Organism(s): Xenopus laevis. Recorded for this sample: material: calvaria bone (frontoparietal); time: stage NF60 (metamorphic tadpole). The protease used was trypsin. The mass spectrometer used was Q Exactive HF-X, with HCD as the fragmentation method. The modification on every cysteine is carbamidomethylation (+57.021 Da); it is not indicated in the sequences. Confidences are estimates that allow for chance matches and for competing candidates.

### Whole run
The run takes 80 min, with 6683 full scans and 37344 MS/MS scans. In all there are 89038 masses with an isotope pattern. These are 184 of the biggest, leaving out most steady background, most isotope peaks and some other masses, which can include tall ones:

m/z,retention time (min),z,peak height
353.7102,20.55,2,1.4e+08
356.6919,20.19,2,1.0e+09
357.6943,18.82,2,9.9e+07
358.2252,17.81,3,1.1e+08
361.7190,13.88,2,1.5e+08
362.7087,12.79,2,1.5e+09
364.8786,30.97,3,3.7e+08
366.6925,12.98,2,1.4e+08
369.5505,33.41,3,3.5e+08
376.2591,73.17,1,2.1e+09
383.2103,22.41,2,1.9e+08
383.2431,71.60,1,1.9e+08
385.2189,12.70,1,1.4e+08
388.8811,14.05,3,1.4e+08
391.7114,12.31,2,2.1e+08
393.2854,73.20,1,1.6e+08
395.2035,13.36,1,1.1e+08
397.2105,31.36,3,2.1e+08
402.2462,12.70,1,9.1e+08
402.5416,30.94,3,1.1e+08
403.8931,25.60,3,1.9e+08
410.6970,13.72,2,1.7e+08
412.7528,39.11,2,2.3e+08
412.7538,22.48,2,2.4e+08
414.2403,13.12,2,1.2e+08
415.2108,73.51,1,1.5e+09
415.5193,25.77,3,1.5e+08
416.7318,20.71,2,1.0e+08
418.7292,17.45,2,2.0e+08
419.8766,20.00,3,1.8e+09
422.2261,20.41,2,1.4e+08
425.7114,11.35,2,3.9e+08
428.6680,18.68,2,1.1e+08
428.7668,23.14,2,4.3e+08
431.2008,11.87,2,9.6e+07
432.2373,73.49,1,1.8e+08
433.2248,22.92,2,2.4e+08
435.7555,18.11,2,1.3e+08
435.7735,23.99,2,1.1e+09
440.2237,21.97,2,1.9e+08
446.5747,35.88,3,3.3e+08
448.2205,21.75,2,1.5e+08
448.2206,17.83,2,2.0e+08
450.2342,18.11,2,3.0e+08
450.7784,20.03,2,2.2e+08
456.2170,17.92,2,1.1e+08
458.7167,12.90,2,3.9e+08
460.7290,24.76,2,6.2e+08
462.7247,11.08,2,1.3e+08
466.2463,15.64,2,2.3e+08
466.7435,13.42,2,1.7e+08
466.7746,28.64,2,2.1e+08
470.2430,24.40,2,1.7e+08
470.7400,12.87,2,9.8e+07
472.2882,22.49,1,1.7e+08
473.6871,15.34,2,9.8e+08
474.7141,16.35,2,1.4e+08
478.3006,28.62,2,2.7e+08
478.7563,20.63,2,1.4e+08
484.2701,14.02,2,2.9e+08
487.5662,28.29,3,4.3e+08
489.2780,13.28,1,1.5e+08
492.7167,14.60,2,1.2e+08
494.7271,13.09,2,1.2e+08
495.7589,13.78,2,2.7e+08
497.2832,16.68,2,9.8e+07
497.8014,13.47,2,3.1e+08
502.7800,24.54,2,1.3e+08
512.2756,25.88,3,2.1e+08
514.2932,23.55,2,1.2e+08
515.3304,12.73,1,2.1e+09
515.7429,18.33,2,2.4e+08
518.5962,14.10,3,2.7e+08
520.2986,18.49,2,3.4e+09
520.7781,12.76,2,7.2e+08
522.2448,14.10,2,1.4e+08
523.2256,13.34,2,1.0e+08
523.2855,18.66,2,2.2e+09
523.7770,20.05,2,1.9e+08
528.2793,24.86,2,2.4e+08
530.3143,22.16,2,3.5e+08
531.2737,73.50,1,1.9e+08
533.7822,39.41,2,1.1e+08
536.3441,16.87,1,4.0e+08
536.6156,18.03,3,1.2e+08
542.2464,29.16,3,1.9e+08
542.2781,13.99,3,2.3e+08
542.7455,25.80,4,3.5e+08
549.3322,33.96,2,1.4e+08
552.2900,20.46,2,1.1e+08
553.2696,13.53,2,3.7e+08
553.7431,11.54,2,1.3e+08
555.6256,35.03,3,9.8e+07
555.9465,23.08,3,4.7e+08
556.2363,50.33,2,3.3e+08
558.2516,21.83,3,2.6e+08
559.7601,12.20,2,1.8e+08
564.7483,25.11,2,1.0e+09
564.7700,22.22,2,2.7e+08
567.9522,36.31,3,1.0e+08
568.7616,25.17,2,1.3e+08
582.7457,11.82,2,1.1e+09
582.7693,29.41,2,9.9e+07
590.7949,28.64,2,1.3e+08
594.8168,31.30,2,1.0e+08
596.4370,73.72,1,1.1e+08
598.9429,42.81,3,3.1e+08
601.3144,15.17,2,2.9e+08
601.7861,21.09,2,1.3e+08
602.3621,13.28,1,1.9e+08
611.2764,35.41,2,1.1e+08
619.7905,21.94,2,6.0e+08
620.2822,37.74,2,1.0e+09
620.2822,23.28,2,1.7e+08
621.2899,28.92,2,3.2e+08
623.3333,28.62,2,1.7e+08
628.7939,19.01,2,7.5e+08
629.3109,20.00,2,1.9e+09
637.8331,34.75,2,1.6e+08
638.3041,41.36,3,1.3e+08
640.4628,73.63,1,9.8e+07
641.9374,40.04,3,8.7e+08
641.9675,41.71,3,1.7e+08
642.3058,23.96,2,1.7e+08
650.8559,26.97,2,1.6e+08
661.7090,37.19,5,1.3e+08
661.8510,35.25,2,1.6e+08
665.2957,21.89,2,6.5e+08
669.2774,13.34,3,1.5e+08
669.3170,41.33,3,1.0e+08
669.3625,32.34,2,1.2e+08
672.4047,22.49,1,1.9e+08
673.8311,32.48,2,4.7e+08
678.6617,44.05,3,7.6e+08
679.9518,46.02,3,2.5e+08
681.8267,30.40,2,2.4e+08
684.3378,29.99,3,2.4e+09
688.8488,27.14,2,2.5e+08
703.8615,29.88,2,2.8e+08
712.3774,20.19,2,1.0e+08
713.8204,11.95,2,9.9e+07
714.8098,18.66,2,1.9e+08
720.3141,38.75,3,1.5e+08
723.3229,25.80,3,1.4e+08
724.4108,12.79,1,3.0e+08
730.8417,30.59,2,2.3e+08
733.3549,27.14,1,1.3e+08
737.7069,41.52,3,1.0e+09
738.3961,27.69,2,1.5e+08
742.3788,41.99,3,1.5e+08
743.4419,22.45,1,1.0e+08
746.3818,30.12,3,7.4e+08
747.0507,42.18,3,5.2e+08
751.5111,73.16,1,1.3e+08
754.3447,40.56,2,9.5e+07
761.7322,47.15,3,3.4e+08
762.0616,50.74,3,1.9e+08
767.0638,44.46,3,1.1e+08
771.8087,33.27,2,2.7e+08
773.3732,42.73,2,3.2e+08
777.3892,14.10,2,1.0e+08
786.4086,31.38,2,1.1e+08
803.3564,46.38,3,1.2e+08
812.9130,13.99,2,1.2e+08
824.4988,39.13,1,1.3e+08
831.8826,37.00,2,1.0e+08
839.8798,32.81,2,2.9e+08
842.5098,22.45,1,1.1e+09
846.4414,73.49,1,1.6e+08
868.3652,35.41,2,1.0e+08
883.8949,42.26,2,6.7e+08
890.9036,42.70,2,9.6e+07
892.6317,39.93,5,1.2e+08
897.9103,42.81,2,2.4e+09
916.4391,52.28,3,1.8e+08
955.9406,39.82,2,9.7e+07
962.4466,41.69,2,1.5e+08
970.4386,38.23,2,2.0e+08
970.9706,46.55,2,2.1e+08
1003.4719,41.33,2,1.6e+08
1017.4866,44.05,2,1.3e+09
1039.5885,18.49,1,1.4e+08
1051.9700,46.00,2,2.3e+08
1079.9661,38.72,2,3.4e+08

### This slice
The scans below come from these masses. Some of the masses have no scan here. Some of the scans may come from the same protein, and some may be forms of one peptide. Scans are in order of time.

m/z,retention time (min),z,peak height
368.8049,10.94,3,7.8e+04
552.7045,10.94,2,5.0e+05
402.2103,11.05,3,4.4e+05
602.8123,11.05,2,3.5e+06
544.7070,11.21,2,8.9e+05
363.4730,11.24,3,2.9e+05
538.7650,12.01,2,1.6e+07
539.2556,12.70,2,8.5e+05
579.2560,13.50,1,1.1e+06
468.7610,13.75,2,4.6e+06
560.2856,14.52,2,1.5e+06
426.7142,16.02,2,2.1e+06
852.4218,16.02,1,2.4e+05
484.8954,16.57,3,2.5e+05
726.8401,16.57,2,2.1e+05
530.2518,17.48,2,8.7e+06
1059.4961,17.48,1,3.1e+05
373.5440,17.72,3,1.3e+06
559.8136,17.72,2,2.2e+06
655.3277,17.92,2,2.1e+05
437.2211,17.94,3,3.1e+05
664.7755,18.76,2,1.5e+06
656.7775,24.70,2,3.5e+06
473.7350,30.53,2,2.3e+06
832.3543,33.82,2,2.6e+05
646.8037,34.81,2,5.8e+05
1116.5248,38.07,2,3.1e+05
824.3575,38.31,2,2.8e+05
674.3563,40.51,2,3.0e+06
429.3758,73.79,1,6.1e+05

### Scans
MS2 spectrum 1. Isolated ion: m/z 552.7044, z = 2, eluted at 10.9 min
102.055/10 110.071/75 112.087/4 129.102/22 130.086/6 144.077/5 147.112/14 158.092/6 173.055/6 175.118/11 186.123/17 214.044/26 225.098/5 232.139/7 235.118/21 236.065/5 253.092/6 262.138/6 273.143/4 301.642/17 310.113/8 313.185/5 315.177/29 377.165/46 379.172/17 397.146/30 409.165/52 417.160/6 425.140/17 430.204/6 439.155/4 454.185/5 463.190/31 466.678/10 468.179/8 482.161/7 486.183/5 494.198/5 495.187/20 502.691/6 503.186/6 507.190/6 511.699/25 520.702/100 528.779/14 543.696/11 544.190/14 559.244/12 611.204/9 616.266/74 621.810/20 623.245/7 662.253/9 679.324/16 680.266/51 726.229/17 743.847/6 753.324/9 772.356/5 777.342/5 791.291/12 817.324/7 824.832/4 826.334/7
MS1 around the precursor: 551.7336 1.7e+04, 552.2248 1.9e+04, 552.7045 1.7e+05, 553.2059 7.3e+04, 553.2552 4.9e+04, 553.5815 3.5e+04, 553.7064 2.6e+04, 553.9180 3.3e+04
Sequence: DGDHGEDM[Oxidation]GR (99%)
Ions assigned: y1 at 175.118, y2 at 232.139, y3 at 379.172, y4 at 494.198, y5 at 623.245, y6 at 680.266, y7 at 817.324, y7^2 at 409.165, y8^2 at 466.678, y9^2 at 495.187, b2 at 173.055, b4 at 425.140, b5 at 482.161, b6 at 611.204, b7 at 726.229, y1-NH3 at 158.092, y3-CH4SO at 315.177, y4-CH4SO at 430.204, y5-CH4SO at 559.244, y6-CH4SO at 616.266, y6-H2O at 662.253, y7-CH4SO at 753.324, y7-CH4SO^2 at 377.165, y9-CH4SO^2 at 463.190, y9-H2O^2 at 486.183, a4 at 397.146, prec-CH4SO^2 at 520.702, prec-H2O^2 at 543.696, prec-NH3^2 at 544.190, int(GDH) at 310.113, int(DHGE) at 439.155, immonium E at 102.055, immonium H at 110.071, immonium R-NH3 at 112.087

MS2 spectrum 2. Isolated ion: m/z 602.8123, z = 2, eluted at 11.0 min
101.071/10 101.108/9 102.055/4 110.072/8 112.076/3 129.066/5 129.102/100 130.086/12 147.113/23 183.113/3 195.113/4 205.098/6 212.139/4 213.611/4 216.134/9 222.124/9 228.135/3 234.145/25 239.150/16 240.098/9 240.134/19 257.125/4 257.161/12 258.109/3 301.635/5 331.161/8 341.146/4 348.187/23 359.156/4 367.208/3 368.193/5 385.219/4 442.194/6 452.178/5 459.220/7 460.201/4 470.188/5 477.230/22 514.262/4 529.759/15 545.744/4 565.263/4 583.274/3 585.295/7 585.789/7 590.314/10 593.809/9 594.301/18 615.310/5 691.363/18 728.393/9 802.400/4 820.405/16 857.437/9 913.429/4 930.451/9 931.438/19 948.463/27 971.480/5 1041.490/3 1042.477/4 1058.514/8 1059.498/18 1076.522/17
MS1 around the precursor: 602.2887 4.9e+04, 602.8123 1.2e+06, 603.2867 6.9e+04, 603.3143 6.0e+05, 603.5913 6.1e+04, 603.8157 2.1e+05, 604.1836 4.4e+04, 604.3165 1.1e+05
Sequence: KQQETIENSK (99%)
Ions assigned: y1 at 147.113, y2 at 234.145, y3 at 348.187, y4 at 477.230, y5 at 590.314, y6 at 691.363, y7 at 820.405, y8 at 948.463, y9 at 1076.522, b2 at 257.161, b3 at 385.219, b4 at 514.262, b5 at 615.310, b6 at 728.393, b7 at 857.437, b8 at 971.480, b9 at 1058.514, b9^2 at 529.759, y1-H2O at 129.102, y1-NH3 at 130.086, y2-H2O at 216.134, y3-NH3 at 331.161, y4-H2O at 459.220, y4-NH3 at 460.201, y7-H2O at 802.400, y8-H2O at 930.451, y8-NH3 at 931.438, y9-NH3 at 1059.498, b2-H2O at 239.150, b2-NH3 at 240.134, b3-H2O at 367.208, b3-NH3 at 368.193, b9-NH3 at 1041.490, a1 at 101.108, prec-H2O^2 at 593.809, prec-NH3^2 at 594.301, int(QE-H2O) at 240.098, int(QQ) at 257.125, int(QE) at 258.109, int(QET-H2O) at 341.146, int(QET) at 359.156, immonium Q at 101.071, immonium E at 102.055

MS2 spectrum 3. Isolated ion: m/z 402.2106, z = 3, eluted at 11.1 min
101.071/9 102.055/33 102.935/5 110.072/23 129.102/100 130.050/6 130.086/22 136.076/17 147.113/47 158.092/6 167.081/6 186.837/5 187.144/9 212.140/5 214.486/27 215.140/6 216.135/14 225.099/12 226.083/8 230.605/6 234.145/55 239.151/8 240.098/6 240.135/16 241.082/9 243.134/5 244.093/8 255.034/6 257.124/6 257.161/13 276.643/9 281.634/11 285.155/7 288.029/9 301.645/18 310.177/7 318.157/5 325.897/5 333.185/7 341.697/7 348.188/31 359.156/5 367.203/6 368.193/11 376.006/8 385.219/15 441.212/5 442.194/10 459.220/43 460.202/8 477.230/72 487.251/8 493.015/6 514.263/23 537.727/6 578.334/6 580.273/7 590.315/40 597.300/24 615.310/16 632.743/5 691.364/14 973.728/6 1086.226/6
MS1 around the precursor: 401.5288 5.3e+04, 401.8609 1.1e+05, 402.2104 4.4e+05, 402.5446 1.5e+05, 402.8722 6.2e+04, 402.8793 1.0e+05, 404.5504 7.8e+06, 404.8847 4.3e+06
The same neutral mass as scan 2, at another charge and at about the same time. Recurring here: that scan's b4, b5, y1, y2, y3, y4, y5 and y6.
Sequence: KQQETIENSK (99%)
Ions assigned: y1 at 147.113, y2 at 234.145, y3 at 348.188, y4 at 477.230, y5 at 590.315, y6 at 691.364, b2 at 257.161, b3 at 385.219, b4 at 514.263, b5 at 615.310, y1-H2O at 129.102, y1-NH3 at 130.086, y2-H2O at 216.135, y4-H2O at 459.220, y4-NH3 at 460.202, y4-NH3^2 at 230.605, b2-H2O at 239.151, b2-NH3 at 240.135, b3-NH3 at 368.193, b5-H2O at 597.300, int(TI-CO) at 187.144, int(TI) at 215.140, int(EN-H2O) at 226.083, int(IE) at 243.134, int(EN) at 244.093, int(QQ) at 257.124, int(QET) at 359.156, immonium Q at 101.071, immonium E at 102.055

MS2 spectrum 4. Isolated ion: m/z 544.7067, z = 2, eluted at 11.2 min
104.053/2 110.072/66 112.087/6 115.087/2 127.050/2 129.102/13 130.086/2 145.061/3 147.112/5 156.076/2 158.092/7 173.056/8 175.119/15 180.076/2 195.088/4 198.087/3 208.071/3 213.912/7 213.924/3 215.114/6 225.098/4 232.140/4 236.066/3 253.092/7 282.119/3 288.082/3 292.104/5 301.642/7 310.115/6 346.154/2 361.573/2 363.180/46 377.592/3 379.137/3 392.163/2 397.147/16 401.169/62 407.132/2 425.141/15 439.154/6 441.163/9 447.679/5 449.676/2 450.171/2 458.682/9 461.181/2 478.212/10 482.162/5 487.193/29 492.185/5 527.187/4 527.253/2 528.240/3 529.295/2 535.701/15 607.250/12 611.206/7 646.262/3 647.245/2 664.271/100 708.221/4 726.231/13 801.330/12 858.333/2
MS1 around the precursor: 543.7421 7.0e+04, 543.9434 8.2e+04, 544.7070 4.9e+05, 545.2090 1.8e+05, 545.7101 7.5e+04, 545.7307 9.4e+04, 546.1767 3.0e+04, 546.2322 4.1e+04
Relative to scan 1, the neutral mass is about 16.00 Da lighter. Recurring here: scan 1's b2, b4, b5, b6, b7, y1 and y2. Moved by the same mass: scan 1's y3 to 363.180, y4 to 478.212, y5 to 607.250, y6 to 664.271, y7 to 801.330.
Sequence: DGDHGEDMGR (99%)
Ions assigned: y1 at 175.119, y2 at 232.140, y3 at 363.180, y4 at 478.212, y5 at 607.250, y6 at 664.271, y7 at 801.330, y7^2 at 401.169, y8^2 at 458.682, y9^2 at 487.193, b2 at 173.056, b3 at 288.082, b4 at 425.141, b5 at 482.162, b6 at 611.206, b7 at 726.231, y1-NH3 at 158.092, y2-NH3 at 215.114, y3-NH3 at 346.154, y4-NH3 at 461.181, y6-H2O at 646.262, y6-NH3 at 647.245, y7-H2O^2 at 392.163, y8-H2O^2 at 449.676, y8-NH3^2 at 450.171, b4-H2O at 407.132, b7-H2O at 708.221, a2 at 145.061, a4 at 397.147, prec-H2O^2 at 535.701, int(HG) at 195.088, int(DH-CO) at 225.098, int(DH) at 253.092, int(GDH) at 310.115, int(DHGE) at 439.154, immonium M at 104.053, immonium H at 110.072, immonium R-NH3 at 112.087

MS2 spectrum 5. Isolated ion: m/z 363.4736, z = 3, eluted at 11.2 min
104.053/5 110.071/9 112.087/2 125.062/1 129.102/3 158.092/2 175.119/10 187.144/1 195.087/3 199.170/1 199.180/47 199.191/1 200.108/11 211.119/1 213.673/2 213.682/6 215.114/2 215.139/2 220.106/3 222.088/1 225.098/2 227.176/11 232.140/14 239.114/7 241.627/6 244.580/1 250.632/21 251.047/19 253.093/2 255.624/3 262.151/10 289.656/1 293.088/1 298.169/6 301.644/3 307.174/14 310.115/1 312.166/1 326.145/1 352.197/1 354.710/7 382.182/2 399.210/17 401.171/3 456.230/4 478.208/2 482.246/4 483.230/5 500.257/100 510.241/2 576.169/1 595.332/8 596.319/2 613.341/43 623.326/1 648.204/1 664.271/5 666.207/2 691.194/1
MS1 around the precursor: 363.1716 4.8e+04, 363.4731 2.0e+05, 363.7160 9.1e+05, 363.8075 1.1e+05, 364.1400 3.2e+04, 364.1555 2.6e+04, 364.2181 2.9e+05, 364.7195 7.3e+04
The same neutral mass as scan 4, in a different charge state and at about the same time. The peaks in common include that scan's y1, y2, y4, y6 and y7^2.
Sequence: DGDHGEDMGR (90%)
Ions assigned: y1 at 175.119, y2 at 232.140, y4 at 478.208, y6 at 664.271, y7^2 at 401.171, y1-NH3 at 158.092, y2-NH3 at 215.114, immonium M at 104.053, immonium H at 110.071, immonium R-NH3 at 112.087

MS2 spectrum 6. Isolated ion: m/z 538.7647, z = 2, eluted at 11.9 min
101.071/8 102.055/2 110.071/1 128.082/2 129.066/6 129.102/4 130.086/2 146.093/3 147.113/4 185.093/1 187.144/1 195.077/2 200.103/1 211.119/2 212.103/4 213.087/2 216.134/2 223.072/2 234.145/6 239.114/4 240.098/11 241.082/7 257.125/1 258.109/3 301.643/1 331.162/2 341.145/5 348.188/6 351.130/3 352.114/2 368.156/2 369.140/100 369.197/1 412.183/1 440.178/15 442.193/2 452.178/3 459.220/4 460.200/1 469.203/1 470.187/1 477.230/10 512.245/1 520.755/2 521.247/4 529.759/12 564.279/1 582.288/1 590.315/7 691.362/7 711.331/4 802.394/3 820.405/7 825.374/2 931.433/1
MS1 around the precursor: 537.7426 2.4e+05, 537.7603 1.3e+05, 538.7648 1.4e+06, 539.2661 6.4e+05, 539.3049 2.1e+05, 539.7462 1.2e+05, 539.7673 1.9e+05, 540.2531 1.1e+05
Against scan 3, the neutral mass is about 128.10 Da lighter. The peaks in common include scan 3's y1, y2, y3, y4, y5 and y6. Shifted by that mass: that scan's b3 to 257.125 (b2 here).
Sequence: QQETIENSK (99%)
Ions assigned: y1 at 147.113, y2 at 234.145, y3 at 348.188, y4 at 477.230, y5 at 590.315, y6 at 691.362, y7 at 820.405, b2 at 257.125, y1-H2O at 129.102, y1-NH3 at 130.086, y2-H2O at 216.134, y3-NH3 at 331.162, y4-H2O at 459.220, y4-NH3 at 460.200, y7-H2O at 802.394, y8-NH3 at 931.433, b2-NH3 at 240.098, b3-H2O at 368.156, b3-NH3 at 369.140, b4-H2O at 469.203, b4-NH3 at 470.187, b5-H2O at 582.288, b6-H2O at 711.331, b7-H2O at 825.374, a1 at 101.071, prec-H2O^2 at 529.759, int(QE) at 258.109, immonium E at 102.055

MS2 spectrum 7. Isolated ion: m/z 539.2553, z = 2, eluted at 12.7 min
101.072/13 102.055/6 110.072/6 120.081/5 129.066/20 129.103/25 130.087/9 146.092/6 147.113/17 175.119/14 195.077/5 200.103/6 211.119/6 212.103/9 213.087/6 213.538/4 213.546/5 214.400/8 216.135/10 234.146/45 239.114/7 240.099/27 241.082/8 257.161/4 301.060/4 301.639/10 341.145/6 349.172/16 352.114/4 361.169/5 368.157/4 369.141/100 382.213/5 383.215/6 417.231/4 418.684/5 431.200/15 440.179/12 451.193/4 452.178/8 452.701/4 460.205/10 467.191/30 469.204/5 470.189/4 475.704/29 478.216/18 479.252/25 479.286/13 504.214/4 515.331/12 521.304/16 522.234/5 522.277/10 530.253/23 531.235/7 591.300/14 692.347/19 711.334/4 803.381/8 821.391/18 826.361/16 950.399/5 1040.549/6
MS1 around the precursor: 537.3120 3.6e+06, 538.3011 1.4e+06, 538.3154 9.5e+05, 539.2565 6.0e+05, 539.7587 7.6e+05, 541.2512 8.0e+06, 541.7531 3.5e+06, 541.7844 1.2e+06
Relative to scan 6, this peptide measures about 0.98 Da heavier. Shared peaks include scan 6's y1 and y2. Moved by the same mass: scan 6's y3 to 349.172, y4 to 478.216, y5 to 591.300, y6 to 692.347, y7 to 821.391.
Sequence: QQETIEN[Deamidated]SK (99%)
Ions assigned: y1 at 147.113, y2 at 234.146, y3 at 349.172, y4 at 478.216, y5 at 591.300, y6 at 692.347, y7 at 821.391, y1-H2O at 129.103, y1-NH3 at 130.087, y2-H2O at 216.135, y4-H2O at 460.205, y7-H2O at 803.381, b2-H2O at 239.114, b2-NH3 at 240.099, b3-H2O at 368.157, b3-NH3 at 369.141, b4-H2O at 469.204, b4-NH3 at 470.189, b6-H2O at 711.334, b7-H2O at 826.361, a1 at 101.072, prec-H2O^2 at 530.253, immonium E at 102.055

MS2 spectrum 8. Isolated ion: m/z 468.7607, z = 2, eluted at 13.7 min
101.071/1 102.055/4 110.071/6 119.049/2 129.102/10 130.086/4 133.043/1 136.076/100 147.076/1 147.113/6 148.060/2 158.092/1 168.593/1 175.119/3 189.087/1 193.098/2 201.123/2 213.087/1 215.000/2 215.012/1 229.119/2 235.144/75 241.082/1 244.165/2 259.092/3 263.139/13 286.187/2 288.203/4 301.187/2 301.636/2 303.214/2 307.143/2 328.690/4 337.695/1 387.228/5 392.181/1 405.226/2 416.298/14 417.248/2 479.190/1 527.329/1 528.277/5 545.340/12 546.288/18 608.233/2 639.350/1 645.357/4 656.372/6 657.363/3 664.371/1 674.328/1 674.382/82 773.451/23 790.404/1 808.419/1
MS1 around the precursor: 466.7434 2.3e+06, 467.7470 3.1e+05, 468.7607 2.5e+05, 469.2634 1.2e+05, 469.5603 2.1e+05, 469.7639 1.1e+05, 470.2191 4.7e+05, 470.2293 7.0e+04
Sequence: YVEEIRK (99%)
Ions assigned: y1 at 147.113, y2 at 303.214, y3 at 416.298, y4 at 545.340, y5 at 674.382, y5^2 at 337.695, y6 at 773.451, y6^2 at 387.228, b2 at 263.139, b3 at 392.181, b6 at 790.404, y1-H2O at 129.102, y1-NH3 at 130.086, y2-NH3 at 286.187, y4-H2O at 527.329, y5-H2O at 656.372, y5-H2O^2 at 328.690, a2 at 235.144, int(VE-CO) at 201.123, int(VE) at 229.119, int(EE-H2O) at 241.082, int(EE) at 259.092, int(EEIR) at 528.277, immonium E at 102.055, immonium Y at 136.076

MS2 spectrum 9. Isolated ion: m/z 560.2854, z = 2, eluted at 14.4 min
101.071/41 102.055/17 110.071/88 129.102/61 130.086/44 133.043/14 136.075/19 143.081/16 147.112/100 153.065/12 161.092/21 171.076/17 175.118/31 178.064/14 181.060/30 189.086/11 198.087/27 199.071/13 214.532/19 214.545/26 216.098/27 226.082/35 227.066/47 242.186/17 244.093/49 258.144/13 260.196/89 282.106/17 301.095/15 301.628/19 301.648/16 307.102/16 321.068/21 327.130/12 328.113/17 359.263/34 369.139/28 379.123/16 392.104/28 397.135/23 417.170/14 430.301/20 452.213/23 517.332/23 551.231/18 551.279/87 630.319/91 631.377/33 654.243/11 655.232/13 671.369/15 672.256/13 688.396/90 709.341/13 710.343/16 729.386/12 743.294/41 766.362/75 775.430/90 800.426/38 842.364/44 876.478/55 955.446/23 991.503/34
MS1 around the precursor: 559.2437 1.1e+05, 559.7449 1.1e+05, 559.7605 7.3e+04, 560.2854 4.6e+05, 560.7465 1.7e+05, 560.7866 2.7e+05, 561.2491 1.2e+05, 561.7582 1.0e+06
Sequence: QDTSGNSAVLK (99%)
Ions assigned: y1 at 147.112, y2 at 260.196, y3 at 359.263, y4 at 430.301, y5 at 517.332, y6 at 631.377, y7 at 688.396, y8 at 775.430, y9 at 876.478, y10 at 991.503, b2 at 244.093, y1-H2O at 129.102, y1-NH3 at 130.086, y2-H2O at 242.186, y7-NH3 at 671.369, b2-H2O at 226.082, b2-NH3 at 227.066, b3-H2O at 327.130, b3-NH3 at 328.113, b7-H2O at 672.256, b8-H2O at 743.294, b9-H2O at 842.364, b10-H2O at 955.446, a1 at 101.071, a2 at 216.098, prec-H2O^2 at 551.279, int(TS-CO) at 161.092, int(TS-H2O) at 171.076, int(TS) at 189.086, int(SAV) at 258.144

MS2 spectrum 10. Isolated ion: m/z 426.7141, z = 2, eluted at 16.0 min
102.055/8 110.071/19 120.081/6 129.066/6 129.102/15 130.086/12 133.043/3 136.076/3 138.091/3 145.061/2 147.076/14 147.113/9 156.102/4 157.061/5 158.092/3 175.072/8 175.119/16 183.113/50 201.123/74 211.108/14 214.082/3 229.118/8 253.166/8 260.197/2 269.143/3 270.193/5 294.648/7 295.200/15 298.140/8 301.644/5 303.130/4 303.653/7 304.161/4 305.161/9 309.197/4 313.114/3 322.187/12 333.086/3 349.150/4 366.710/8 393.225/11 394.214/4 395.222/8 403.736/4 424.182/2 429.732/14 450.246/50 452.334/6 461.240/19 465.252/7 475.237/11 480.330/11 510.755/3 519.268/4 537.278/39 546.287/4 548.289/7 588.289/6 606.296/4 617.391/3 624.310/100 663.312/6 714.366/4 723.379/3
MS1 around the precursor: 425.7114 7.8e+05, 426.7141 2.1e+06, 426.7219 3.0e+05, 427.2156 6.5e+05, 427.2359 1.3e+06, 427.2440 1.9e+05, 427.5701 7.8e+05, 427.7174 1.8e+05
Sequence: EVSSGAFR (99%)
Ions assigned: y1 at 175.119, y2 at 322.187, y3 at 393.225, y4 at 450.246, y5 at 537.278, y5^2 at 269.143, y6 at 624.310, y7 at 723.379, b2 at 229.118, y1-NH3 at 158.092, y2-NH3 at 305.161, y5-H2O at 519.268, y6-H2O at 606.296, y6-H2O^2 at 303.653, b2-H2O at 211.108, b3-H2O at 298.140, a1 at 102.055, a2 at 201.123, int(GA) at 129.066, int(SG) at 145.061, int(SS-CO) at 147.076, int(SS-H2O) at 157.061, int(SS) at 175.072, int(SSGA) at 303.130, immonium F at 120.081

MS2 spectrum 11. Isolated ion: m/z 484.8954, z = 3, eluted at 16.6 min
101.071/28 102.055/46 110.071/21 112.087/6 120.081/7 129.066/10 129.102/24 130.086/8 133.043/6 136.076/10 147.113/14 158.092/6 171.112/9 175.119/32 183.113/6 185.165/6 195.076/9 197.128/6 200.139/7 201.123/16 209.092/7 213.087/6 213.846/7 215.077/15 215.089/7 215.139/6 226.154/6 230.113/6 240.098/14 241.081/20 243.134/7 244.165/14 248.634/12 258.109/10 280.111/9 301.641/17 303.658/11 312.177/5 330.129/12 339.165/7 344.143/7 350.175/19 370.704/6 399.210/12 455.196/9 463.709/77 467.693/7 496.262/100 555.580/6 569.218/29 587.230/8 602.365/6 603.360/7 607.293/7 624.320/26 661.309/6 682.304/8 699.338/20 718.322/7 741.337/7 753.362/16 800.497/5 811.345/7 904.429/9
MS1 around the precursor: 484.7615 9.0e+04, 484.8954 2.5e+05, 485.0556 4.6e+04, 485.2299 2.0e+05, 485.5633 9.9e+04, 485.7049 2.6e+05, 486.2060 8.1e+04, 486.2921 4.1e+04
Sequence: QEVDDLEQPSHR (99%)
Ions assigned: y1 at 175.119, y2 at 312.177, y3 at 399.210, y4 at 496.262, y4^2 at 248.634, y5 at 624.320, y6 at 753.362, b2 at 258.109, b5 at 587.230, y1-NH3 at 158.092, y5-NH3 at 607.293, y5-H2O^2 at 303.658, b2-H2O at 240.098, b2-NH3 at 241.081, b3-H2O at 339.165, b5-H2O at 569.218, b6-H2O at 682.304, b7-H2O at 811.345, a1 at 101.071, a2 at 230.113, int(LE-CO) at 215.139, int(LE) at 243.134, int(VDD) at 330.129, int(EVD) at 344.143, immonium E at 102.055, immonium H at 110.071, immonium R-NH3 at 112.087

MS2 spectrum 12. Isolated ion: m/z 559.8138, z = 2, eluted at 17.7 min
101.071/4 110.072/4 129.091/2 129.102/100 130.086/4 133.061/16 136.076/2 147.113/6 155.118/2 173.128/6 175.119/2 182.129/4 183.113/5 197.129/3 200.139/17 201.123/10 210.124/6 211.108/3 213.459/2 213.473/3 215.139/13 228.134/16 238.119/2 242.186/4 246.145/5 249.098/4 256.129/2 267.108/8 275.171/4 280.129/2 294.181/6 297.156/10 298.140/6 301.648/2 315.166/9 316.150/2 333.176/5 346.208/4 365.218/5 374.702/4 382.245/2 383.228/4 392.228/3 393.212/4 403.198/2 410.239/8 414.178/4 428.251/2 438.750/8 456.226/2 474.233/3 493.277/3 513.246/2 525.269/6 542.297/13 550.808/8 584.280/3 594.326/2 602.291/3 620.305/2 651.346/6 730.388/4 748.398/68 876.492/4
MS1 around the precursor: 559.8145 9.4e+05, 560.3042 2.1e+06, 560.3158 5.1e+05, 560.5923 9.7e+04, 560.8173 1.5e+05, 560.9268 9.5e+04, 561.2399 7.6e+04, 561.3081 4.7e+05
Sequence: ELKPGTFAGAK (99%)
Ions assigned: y1 at 147.113, y3 at 275.171, y4 at 346.208, y5 at 493.277, y6 at 594.326, y7 at 651.346, y8 at 748.398, y8^2 at 374.702, y9 at 876.492, y9^2 at 438.750, y1-H2O at 129.102, y1-NH3 at 130.086, y2-H2O at 200.139, y2-NH3 at 201.123, y8-H2O at 730.388, a2 at 215.139, prec-H2O^2 at 550.808, int(PGT-H2O) at 238.119, int(PGT) at 256.129, int(PGTF) at 403.198, int(PGTFA) at 474.233

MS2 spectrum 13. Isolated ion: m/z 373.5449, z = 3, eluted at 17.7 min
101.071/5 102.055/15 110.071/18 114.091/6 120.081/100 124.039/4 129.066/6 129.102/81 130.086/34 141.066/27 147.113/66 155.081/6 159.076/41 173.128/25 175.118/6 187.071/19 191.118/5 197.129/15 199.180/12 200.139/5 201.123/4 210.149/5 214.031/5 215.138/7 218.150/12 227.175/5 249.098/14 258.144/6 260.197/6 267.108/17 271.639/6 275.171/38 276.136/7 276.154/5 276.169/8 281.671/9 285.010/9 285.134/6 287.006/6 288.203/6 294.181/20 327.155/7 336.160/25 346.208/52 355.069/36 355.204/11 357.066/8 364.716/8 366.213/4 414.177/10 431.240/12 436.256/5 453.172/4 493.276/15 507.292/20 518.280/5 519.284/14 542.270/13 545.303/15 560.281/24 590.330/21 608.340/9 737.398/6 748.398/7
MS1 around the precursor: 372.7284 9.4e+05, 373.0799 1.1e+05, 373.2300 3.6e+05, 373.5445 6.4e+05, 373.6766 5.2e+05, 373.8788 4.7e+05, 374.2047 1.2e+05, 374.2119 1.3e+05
The same neutral mass as scan 12, at another charge and at about the same time. Recurring here: that scan's y1, y3, y4, y5 and y8.
Sequence: ELKPGTFAGAK (99%)
Ions assigned: y1 at 147.113, y2 at 218.150, y3 at 275.171, y4 at 346.208, y5 at 493.276, y8 at 748.398, y1-H2O at 129.102, y1-NH3 at 130.086, y2-H2O at 200.139, y2-NH3 at 201.123, y3-NH3 at 258.144, b5-H2O at 507.292, b6-H2O at 608.340, a1 at 102.055, a2 at 215.138, int(FAG) at 276.136, immonium F at 120.081

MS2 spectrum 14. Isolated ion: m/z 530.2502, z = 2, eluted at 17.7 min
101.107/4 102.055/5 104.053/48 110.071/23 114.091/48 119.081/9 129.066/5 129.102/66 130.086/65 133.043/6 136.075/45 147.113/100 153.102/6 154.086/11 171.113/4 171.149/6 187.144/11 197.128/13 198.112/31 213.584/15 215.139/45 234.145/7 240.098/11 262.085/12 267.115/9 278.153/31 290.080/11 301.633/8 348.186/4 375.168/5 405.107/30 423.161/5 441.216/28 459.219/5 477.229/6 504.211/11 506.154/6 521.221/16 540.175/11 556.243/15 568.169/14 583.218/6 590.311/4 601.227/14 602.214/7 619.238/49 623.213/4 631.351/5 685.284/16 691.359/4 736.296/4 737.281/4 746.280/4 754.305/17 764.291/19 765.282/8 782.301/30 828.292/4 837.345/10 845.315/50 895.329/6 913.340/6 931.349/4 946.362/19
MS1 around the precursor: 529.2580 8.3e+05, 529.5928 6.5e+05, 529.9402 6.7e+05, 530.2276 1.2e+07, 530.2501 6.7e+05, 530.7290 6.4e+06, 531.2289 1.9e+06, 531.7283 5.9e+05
Relative to scan 6, the neutral mass is about 17.03 Da lighter. Recurring here: scan 6's y1, y2, y3, y4, y5 and y6. Moved by the same mass: scan 6's b2 to 240.098.
Sequence: [Gln->pyro-Glu]-QQETIENSK (99%)
Ions assigned: y1 at 147.113, y2 at 234.145, y3 at 348.186, y4 at 477.229, y5 at 590.311, y6 at 691.359, b2 at 240.098, y1-H2O at 129.102, y1-NH3 at 130.086, y4-H2O at 459.219, immonium K at 101.107, immonium E at 102.055

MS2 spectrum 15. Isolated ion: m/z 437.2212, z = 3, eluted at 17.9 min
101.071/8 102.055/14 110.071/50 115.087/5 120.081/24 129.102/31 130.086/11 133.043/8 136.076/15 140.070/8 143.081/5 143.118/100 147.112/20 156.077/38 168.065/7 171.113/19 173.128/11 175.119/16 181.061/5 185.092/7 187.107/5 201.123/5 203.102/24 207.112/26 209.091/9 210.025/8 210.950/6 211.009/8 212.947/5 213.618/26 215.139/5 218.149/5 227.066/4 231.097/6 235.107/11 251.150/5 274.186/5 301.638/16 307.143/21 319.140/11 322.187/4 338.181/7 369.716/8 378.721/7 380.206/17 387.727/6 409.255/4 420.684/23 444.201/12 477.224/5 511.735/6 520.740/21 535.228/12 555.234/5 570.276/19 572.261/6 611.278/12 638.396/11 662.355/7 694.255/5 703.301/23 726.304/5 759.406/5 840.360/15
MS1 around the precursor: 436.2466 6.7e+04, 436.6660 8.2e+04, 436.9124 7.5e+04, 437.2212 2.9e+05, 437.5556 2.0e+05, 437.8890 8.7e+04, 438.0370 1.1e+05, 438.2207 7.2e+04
Sequence: GLVSLHMQHCK (99%)
Ions assigned: y1 at 147.112, y2 at 307.143, y3 at 444.201, y4 at 572.261, y5 at 703.301, y6 at 840.360, y6^2 at 420.684, y7^2 at 477.224, y8^2 at 520.740, y9^2 at 570.276, b2 at 171.113, y1-H2O at 129.102, y1-NH3 at 130.086, y4-NH3 at 555.234, y8-H2O^2 at 511.735, a2 at 143.118, int(SL-CO) at 173.128, int(VS) at 187.107, int(SL) at 201.123, int(LH) at 251.150, int(SLH) at 338.181, immonium Q at 101.071, immonium H at 110.071, immonium C(cam) at 133.043

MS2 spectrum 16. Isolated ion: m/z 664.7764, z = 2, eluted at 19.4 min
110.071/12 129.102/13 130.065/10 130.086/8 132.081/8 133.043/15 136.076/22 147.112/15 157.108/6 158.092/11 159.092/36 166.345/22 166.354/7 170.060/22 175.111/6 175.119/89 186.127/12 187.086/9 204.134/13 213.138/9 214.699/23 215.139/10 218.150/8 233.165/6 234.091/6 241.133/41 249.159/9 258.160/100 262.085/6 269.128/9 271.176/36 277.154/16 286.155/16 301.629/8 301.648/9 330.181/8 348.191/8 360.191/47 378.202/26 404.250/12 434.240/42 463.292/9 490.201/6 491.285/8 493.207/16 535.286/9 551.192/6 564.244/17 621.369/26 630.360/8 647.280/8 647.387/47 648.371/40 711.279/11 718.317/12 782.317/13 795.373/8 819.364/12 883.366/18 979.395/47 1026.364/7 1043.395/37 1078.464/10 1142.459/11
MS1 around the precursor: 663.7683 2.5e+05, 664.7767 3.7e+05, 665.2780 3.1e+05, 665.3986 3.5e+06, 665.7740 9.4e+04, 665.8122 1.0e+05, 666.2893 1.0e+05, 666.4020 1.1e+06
Sequence: WVCTAM[Oxidation]ACEGK (99%)
Ions assigned: y1 at 147.112, y2 at 204.134, y4 at 493.207, y5 at 564.244, y6 at 711.279, y7 at 782.317, y8 at 883.366, y9 at 1043.395, y10 at 1142.459, b2 at 286.155, y1-H2O at 129.102, y1-NH3 at 130.086, y6-CH4SO at 647.280, y7-CH4SO at 718.317, y8-CH4SO at 819.364, y9-CH4SO at 979.395, y9-NH3 at 1026.364, y10-CH4SO at 1078.464, a2 at 258.160, immonium C(cam) at 133.043, immonium W at 159.092

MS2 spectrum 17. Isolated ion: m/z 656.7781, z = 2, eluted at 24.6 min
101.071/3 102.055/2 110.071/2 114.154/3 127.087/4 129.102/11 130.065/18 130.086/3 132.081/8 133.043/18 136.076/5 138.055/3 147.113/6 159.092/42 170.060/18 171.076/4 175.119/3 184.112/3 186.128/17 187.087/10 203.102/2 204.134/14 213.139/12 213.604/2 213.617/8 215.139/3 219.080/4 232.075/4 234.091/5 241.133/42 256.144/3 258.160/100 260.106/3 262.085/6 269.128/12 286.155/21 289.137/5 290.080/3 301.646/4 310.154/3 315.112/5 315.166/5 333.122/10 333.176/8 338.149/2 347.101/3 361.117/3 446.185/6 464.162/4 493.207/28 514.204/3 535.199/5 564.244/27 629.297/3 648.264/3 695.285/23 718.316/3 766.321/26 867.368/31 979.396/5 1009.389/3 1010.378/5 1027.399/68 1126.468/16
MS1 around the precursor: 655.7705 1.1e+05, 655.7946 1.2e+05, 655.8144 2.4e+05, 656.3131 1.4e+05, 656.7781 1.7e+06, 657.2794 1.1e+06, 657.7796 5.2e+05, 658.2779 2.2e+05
Against scan 16, this peptide measures about 16.00 Da lighter. The peaks in common include that scan's b2, y1, y2, y4 and y5. Moved by the same mass: scan 16's y6 to 695.285, y7 to 766.321, y8 to 867.368, y9 to 1027.399, y10 to 1126.468.
Sequence: WVCTAMACEGK (99%)
Ions assigned: y1 at 147.113, y2 at 204.134, y3 at 333.176, y4 at 493.207, y5 at 564.244, y6 at 695.285, y7 at 766.321, y8 at 867.368, y9 at 1027.399, y9^2 at 514.204, y10 at 1126.468, b2 at 286.155, b3 at 446.185, y1-H2O at 129.102, y1-NH3 at 130.086, y3-H2O at 315.166, y9-H2O at 1009.389, y9-NH3 at 1010.378, a2 at 258.160, prec-NH3^2 at 648.264, int(AC) at 232.075, int(CT-CO) at 234.091, int(VC) at 260.106, int(CT) at 262.085, int(CE) at 290.080, int(CTA-H2O) at 315.112, int(CTA) at 333.122, int(CEG) at 347.101, int(ACE) at 361.117, int(CTAM) at 464.162, immonium E at 102.055, immonium C(cam) at 133.043, immonium W at 159.092

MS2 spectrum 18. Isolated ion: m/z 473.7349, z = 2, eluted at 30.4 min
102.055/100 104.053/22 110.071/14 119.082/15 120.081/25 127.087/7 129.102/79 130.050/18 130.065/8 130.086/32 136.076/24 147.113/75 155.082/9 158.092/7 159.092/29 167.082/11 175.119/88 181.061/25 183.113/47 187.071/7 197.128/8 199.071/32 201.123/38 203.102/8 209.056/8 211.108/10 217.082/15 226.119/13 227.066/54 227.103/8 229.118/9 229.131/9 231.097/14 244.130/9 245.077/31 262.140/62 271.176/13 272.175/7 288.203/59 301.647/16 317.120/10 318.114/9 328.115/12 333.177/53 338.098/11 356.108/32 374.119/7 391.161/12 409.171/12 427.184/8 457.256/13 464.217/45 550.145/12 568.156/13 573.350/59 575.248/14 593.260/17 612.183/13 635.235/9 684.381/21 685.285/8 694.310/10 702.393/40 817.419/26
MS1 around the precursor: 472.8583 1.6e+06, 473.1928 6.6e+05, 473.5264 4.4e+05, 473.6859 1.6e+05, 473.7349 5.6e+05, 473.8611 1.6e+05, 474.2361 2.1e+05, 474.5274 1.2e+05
Sequence: EDEVWLR (98%)
Ions assigned: y1 at 175.119, y2 at 288.203, y4 at 573.350, y5 at 702.393, y6 at 817.419, b2 at 245.077, b3 at 374.119, y1-NH3 at 158.092, y2-NH3 at 271.176, y3-NH3 at 457.256, y5-H2O at 684.381, b2-H2O at 227.066, b3-H2O at 356.108, a1 at 102.055, a2 at 217.082, immonium W at 159.092

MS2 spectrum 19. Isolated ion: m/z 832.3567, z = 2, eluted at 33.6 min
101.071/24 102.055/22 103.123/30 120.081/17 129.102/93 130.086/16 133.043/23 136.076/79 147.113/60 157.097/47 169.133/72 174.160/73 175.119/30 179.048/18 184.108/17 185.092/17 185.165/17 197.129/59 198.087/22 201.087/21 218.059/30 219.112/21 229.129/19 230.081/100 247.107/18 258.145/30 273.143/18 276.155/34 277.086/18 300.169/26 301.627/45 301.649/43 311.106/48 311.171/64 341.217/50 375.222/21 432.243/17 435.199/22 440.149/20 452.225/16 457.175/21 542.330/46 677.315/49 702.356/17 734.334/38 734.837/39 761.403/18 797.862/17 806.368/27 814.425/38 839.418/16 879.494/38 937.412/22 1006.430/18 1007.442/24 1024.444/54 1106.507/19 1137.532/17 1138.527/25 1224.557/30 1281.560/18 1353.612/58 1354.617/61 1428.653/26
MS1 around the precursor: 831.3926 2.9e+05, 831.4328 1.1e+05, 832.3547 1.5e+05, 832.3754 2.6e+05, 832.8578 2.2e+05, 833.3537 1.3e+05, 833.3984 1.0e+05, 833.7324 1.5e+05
Sequence: YM[Oxidation]ESLSMENMGVEK (99%)
Ions assigned: y1 at 147.113, y2 at 276.155, y3 at 375.222, y4 at 432.243, y7 at 806.368, y8 at 937.412, y9 at 1024.444, y10 at 1137.532, y11 at 1224.557, y12 at 1353.612, b2 at 311.106, b3 at 440.149, y1-H2O at 129.102, y1-NH3 at 130.086, y2-H2O at 258.145, y9-H2O at 1006.430, b2-CH4SO at 247.107, immonium E at 102.055, immonium Y at 136.076, y12+i at 1354.617

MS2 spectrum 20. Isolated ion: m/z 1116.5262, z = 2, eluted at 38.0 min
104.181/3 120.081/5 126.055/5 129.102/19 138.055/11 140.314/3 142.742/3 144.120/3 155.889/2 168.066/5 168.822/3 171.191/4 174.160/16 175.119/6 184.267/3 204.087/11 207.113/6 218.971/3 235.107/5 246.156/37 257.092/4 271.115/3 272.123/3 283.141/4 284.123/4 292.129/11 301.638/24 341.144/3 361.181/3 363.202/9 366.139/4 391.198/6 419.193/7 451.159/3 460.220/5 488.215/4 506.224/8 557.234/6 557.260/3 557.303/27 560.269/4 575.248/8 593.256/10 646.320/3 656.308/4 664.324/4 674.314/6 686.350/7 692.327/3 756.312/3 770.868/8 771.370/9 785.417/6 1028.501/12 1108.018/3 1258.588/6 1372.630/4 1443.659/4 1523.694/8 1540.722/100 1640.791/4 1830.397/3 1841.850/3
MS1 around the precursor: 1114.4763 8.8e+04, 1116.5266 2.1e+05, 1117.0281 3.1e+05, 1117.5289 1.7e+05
Sequence: not identified

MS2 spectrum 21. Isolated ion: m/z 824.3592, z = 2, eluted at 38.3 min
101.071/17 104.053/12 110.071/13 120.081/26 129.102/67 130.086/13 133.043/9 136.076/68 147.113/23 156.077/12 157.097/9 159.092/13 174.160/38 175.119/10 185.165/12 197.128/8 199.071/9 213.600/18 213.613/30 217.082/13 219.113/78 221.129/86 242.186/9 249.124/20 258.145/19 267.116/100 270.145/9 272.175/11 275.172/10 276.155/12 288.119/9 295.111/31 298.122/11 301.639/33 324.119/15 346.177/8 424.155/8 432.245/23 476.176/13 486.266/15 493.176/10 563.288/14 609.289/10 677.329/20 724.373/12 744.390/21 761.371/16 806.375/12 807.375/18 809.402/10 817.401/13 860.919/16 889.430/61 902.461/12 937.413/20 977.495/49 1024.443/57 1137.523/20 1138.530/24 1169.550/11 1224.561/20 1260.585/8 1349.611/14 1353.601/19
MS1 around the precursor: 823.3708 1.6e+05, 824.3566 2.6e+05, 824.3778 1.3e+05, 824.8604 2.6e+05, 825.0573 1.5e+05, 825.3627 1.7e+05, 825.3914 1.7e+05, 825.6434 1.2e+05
Against scan 19, the neutral mass is about 16.00 Da lighter. The peaks in common include scan 19's y2, y4, y7, y8, y9, y10, y11 and y12. Shifted by that mass: that scan's b2 to 295.111, b3 to 424.155.
Sequence: YMESLSMENMGVEK (99%)
Ions assigned: y1 at 147.113, y2 at 276.155, y4 at 432.245, y5 at 563.288, y6 at 677.329, y7 at 806.375, y8 at 937.413, y9 at 1024.443, y10 at 1137.523, y11 at 1224.561, y12 at 1353.601, b2 at 295.111, b3 at 424.155, y1-H2O at 129.102, y1-NH3 at 130.086, y2-H2O at 258.145, b4-H2O at 493.176, a2 at 267.116, immonium M at 104.053, immonium Y at 136.076, y10+i at 1138.530

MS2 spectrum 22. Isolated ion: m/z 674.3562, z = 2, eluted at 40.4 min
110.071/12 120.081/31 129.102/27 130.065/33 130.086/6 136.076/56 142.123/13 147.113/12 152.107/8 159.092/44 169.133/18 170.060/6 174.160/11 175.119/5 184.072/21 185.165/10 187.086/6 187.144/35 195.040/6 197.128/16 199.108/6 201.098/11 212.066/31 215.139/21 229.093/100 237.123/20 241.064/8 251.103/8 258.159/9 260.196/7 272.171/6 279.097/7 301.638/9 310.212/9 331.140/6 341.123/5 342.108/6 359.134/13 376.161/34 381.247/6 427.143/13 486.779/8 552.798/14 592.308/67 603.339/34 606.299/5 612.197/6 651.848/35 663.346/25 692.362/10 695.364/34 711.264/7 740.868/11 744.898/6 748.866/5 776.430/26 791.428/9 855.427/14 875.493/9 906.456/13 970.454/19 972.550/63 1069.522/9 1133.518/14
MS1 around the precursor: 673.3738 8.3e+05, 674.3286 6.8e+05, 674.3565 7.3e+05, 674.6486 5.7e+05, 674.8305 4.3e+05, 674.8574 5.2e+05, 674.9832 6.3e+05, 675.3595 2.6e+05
Sequence: NNFPVLAPNSFK (99%)
Ions assigned: y1 at 147.113, y5 at 592.308, y6 at 663.346, y7 at 776.430, y8 at 875.493, y9 at 972.550, y9^2 at 486.779, b2 at 229.093, b3 at 376.161, y1-H2O at 129.102, y1-NH3 at 130.086, b2-NH3 at 212.066, b3-NH3 at 359.134, a2 at 201.098, int(PVL) at 310.212, int(PVLA) at 381.247, immonium F at 120.081

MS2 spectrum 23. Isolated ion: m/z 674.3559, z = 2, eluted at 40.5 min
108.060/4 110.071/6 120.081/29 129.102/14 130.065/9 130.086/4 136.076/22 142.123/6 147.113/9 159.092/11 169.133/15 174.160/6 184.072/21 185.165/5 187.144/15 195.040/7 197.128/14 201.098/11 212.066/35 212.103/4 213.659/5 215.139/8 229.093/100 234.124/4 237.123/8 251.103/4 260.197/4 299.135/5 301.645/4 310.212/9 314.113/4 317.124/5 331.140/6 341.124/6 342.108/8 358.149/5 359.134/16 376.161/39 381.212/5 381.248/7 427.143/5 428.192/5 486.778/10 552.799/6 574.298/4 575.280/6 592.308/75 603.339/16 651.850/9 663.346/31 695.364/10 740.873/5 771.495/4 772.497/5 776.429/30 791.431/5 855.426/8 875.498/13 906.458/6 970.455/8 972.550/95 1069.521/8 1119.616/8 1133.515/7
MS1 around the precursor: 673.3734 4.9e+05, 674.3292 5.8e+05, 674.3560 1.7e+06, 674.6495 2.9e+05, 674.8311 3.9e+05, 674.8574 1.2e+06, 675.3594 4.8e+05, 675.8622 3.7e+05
Same precursor as scan 22 and at about the same time. Recurring here: scan 22's b3, y1, y5, y6, y7, y8, y9 and y9^2.
Sequence: NNFPVLAPNSFK (99%)
Ions assigned: y1 at 147.113, y3 at 381.212, y5 at 592.308, y6 at 663.346, y7 at 776.429, y8 at 875.498, y9 at 972.550, y9^2 at 486.778, y10 at 1119.616, b2 at 229.093, b3 at 376.161, y1-H2O at 129.102, y1-NH3 at 130.086, y5-H2O at 574.298, y5-NH3 at 575.280, b2-NH3 at 212.066, b3-H2O at 358.149, b3-NH3 at 359.134, a2 at 201.098, int(PV-CO) at 169.133, int(PV) at 197.128, int(PN) at 212.103, int(PNS) at 299.135, int(PVL) at 310.212, int(PVLA) at 381.248, immonium F at 120.081

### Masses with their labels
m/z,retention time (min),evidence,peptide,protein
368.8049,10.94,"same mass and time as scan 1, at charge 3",DGDHGEDM[Oxidation]GR,xFRP
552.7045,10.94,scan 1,DGDHGEDM[Oxidation]GR,xFRP
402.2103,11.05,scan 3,KQQETIENSK,xFRP
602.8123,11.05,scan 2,KQQETIENSK,xFRP
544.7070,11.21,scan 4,DGDHGEDMGR,xFRP
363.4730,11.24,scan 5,DGDHGEDMGR,xFRP
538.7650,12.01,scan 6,QQETIENSK,xFRP
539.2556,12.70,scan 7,QQETIEN[Deamidated]SK,xFRP
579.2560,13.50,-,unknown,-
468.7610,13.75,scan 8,YVEEIRK,xFRP
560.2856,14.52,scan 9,QDTSGNSAVLK,Complement C1q tumor necrosis factor-related protein 3-like (A0A8J1M649)
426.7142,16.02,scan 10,EVSSGAFR,chad.L
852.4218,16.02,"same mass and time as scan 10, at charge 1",EVSSGAFR,chad.L
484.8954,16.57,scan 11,QEVDDLEQPSHR,Complement C1q tumor necrosis factor-related protein 3-like (A0A8J1M649)
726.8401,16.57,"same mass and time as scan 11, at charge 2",QEVDDLEQPSHR,Complement C1q tumor necrosis factor-related protein 3-like (A0A8J1M649)
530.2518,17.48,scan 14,[Gln->pyro-Glu]-QQETIENSK,xFRP
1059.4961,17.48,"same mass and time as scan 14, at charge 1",[Gln->pyro-Glu]-QQETIENSK,xFRP
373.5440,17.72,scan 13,ELKPGTFAGAK,chad.L
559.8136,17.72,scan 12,ELKPGTFAGAK,chad.L
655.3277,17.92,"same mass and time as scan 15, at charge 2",GLVSLHMQHCK,chad.L
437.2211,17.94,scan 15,GLVSLHMQHCK,chad.L
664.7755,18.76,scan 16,WVCTAM[Oxidation]ACEGK,xFRP
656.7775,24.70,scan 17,WVCTAMACEGK,xFRP
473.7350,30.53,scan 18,EDEVWLR,Complement C1q tumor necrosis factor-related protein 3-like (A0A8J1M649)
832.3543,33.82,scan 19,YM[Oxidation]ESLSMENMGVEK,chad.L
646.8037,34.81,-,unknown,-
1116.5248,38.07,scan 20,unknown,-
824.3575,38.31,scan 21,YMESLSMENMGVEK,chad.L
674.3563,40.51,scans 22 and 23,NNFPVLAPNSFK,chad.L
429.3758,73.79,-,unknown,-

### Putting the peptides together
- Scans 1, 2, 3, 4, 5, 6, 7, 8, 14, 16 and 17: 5 peptides of Follistatin-related protein 1 (xFRP, Q7ZY42). These scans cover residues 260-296 of its 303 residues.
- Scans 9, 11 and 18: 3 peptides of Complement C1q tumor necrosis factor-related protein 3-like (LOC108705433, A0A8J1M649). These scans cover residues 81-92, 265-275 and 279-285 of its 310 residues.
- Scans 10, 12, 13, 15, 19, 21, 22 and 23: 5 peptides of Chondroadherin (chad.L, A0A1L8EU97). These scans cover residues 62-73, 77-87, 90-97, 162-172 and 246-259 of its 360 residues.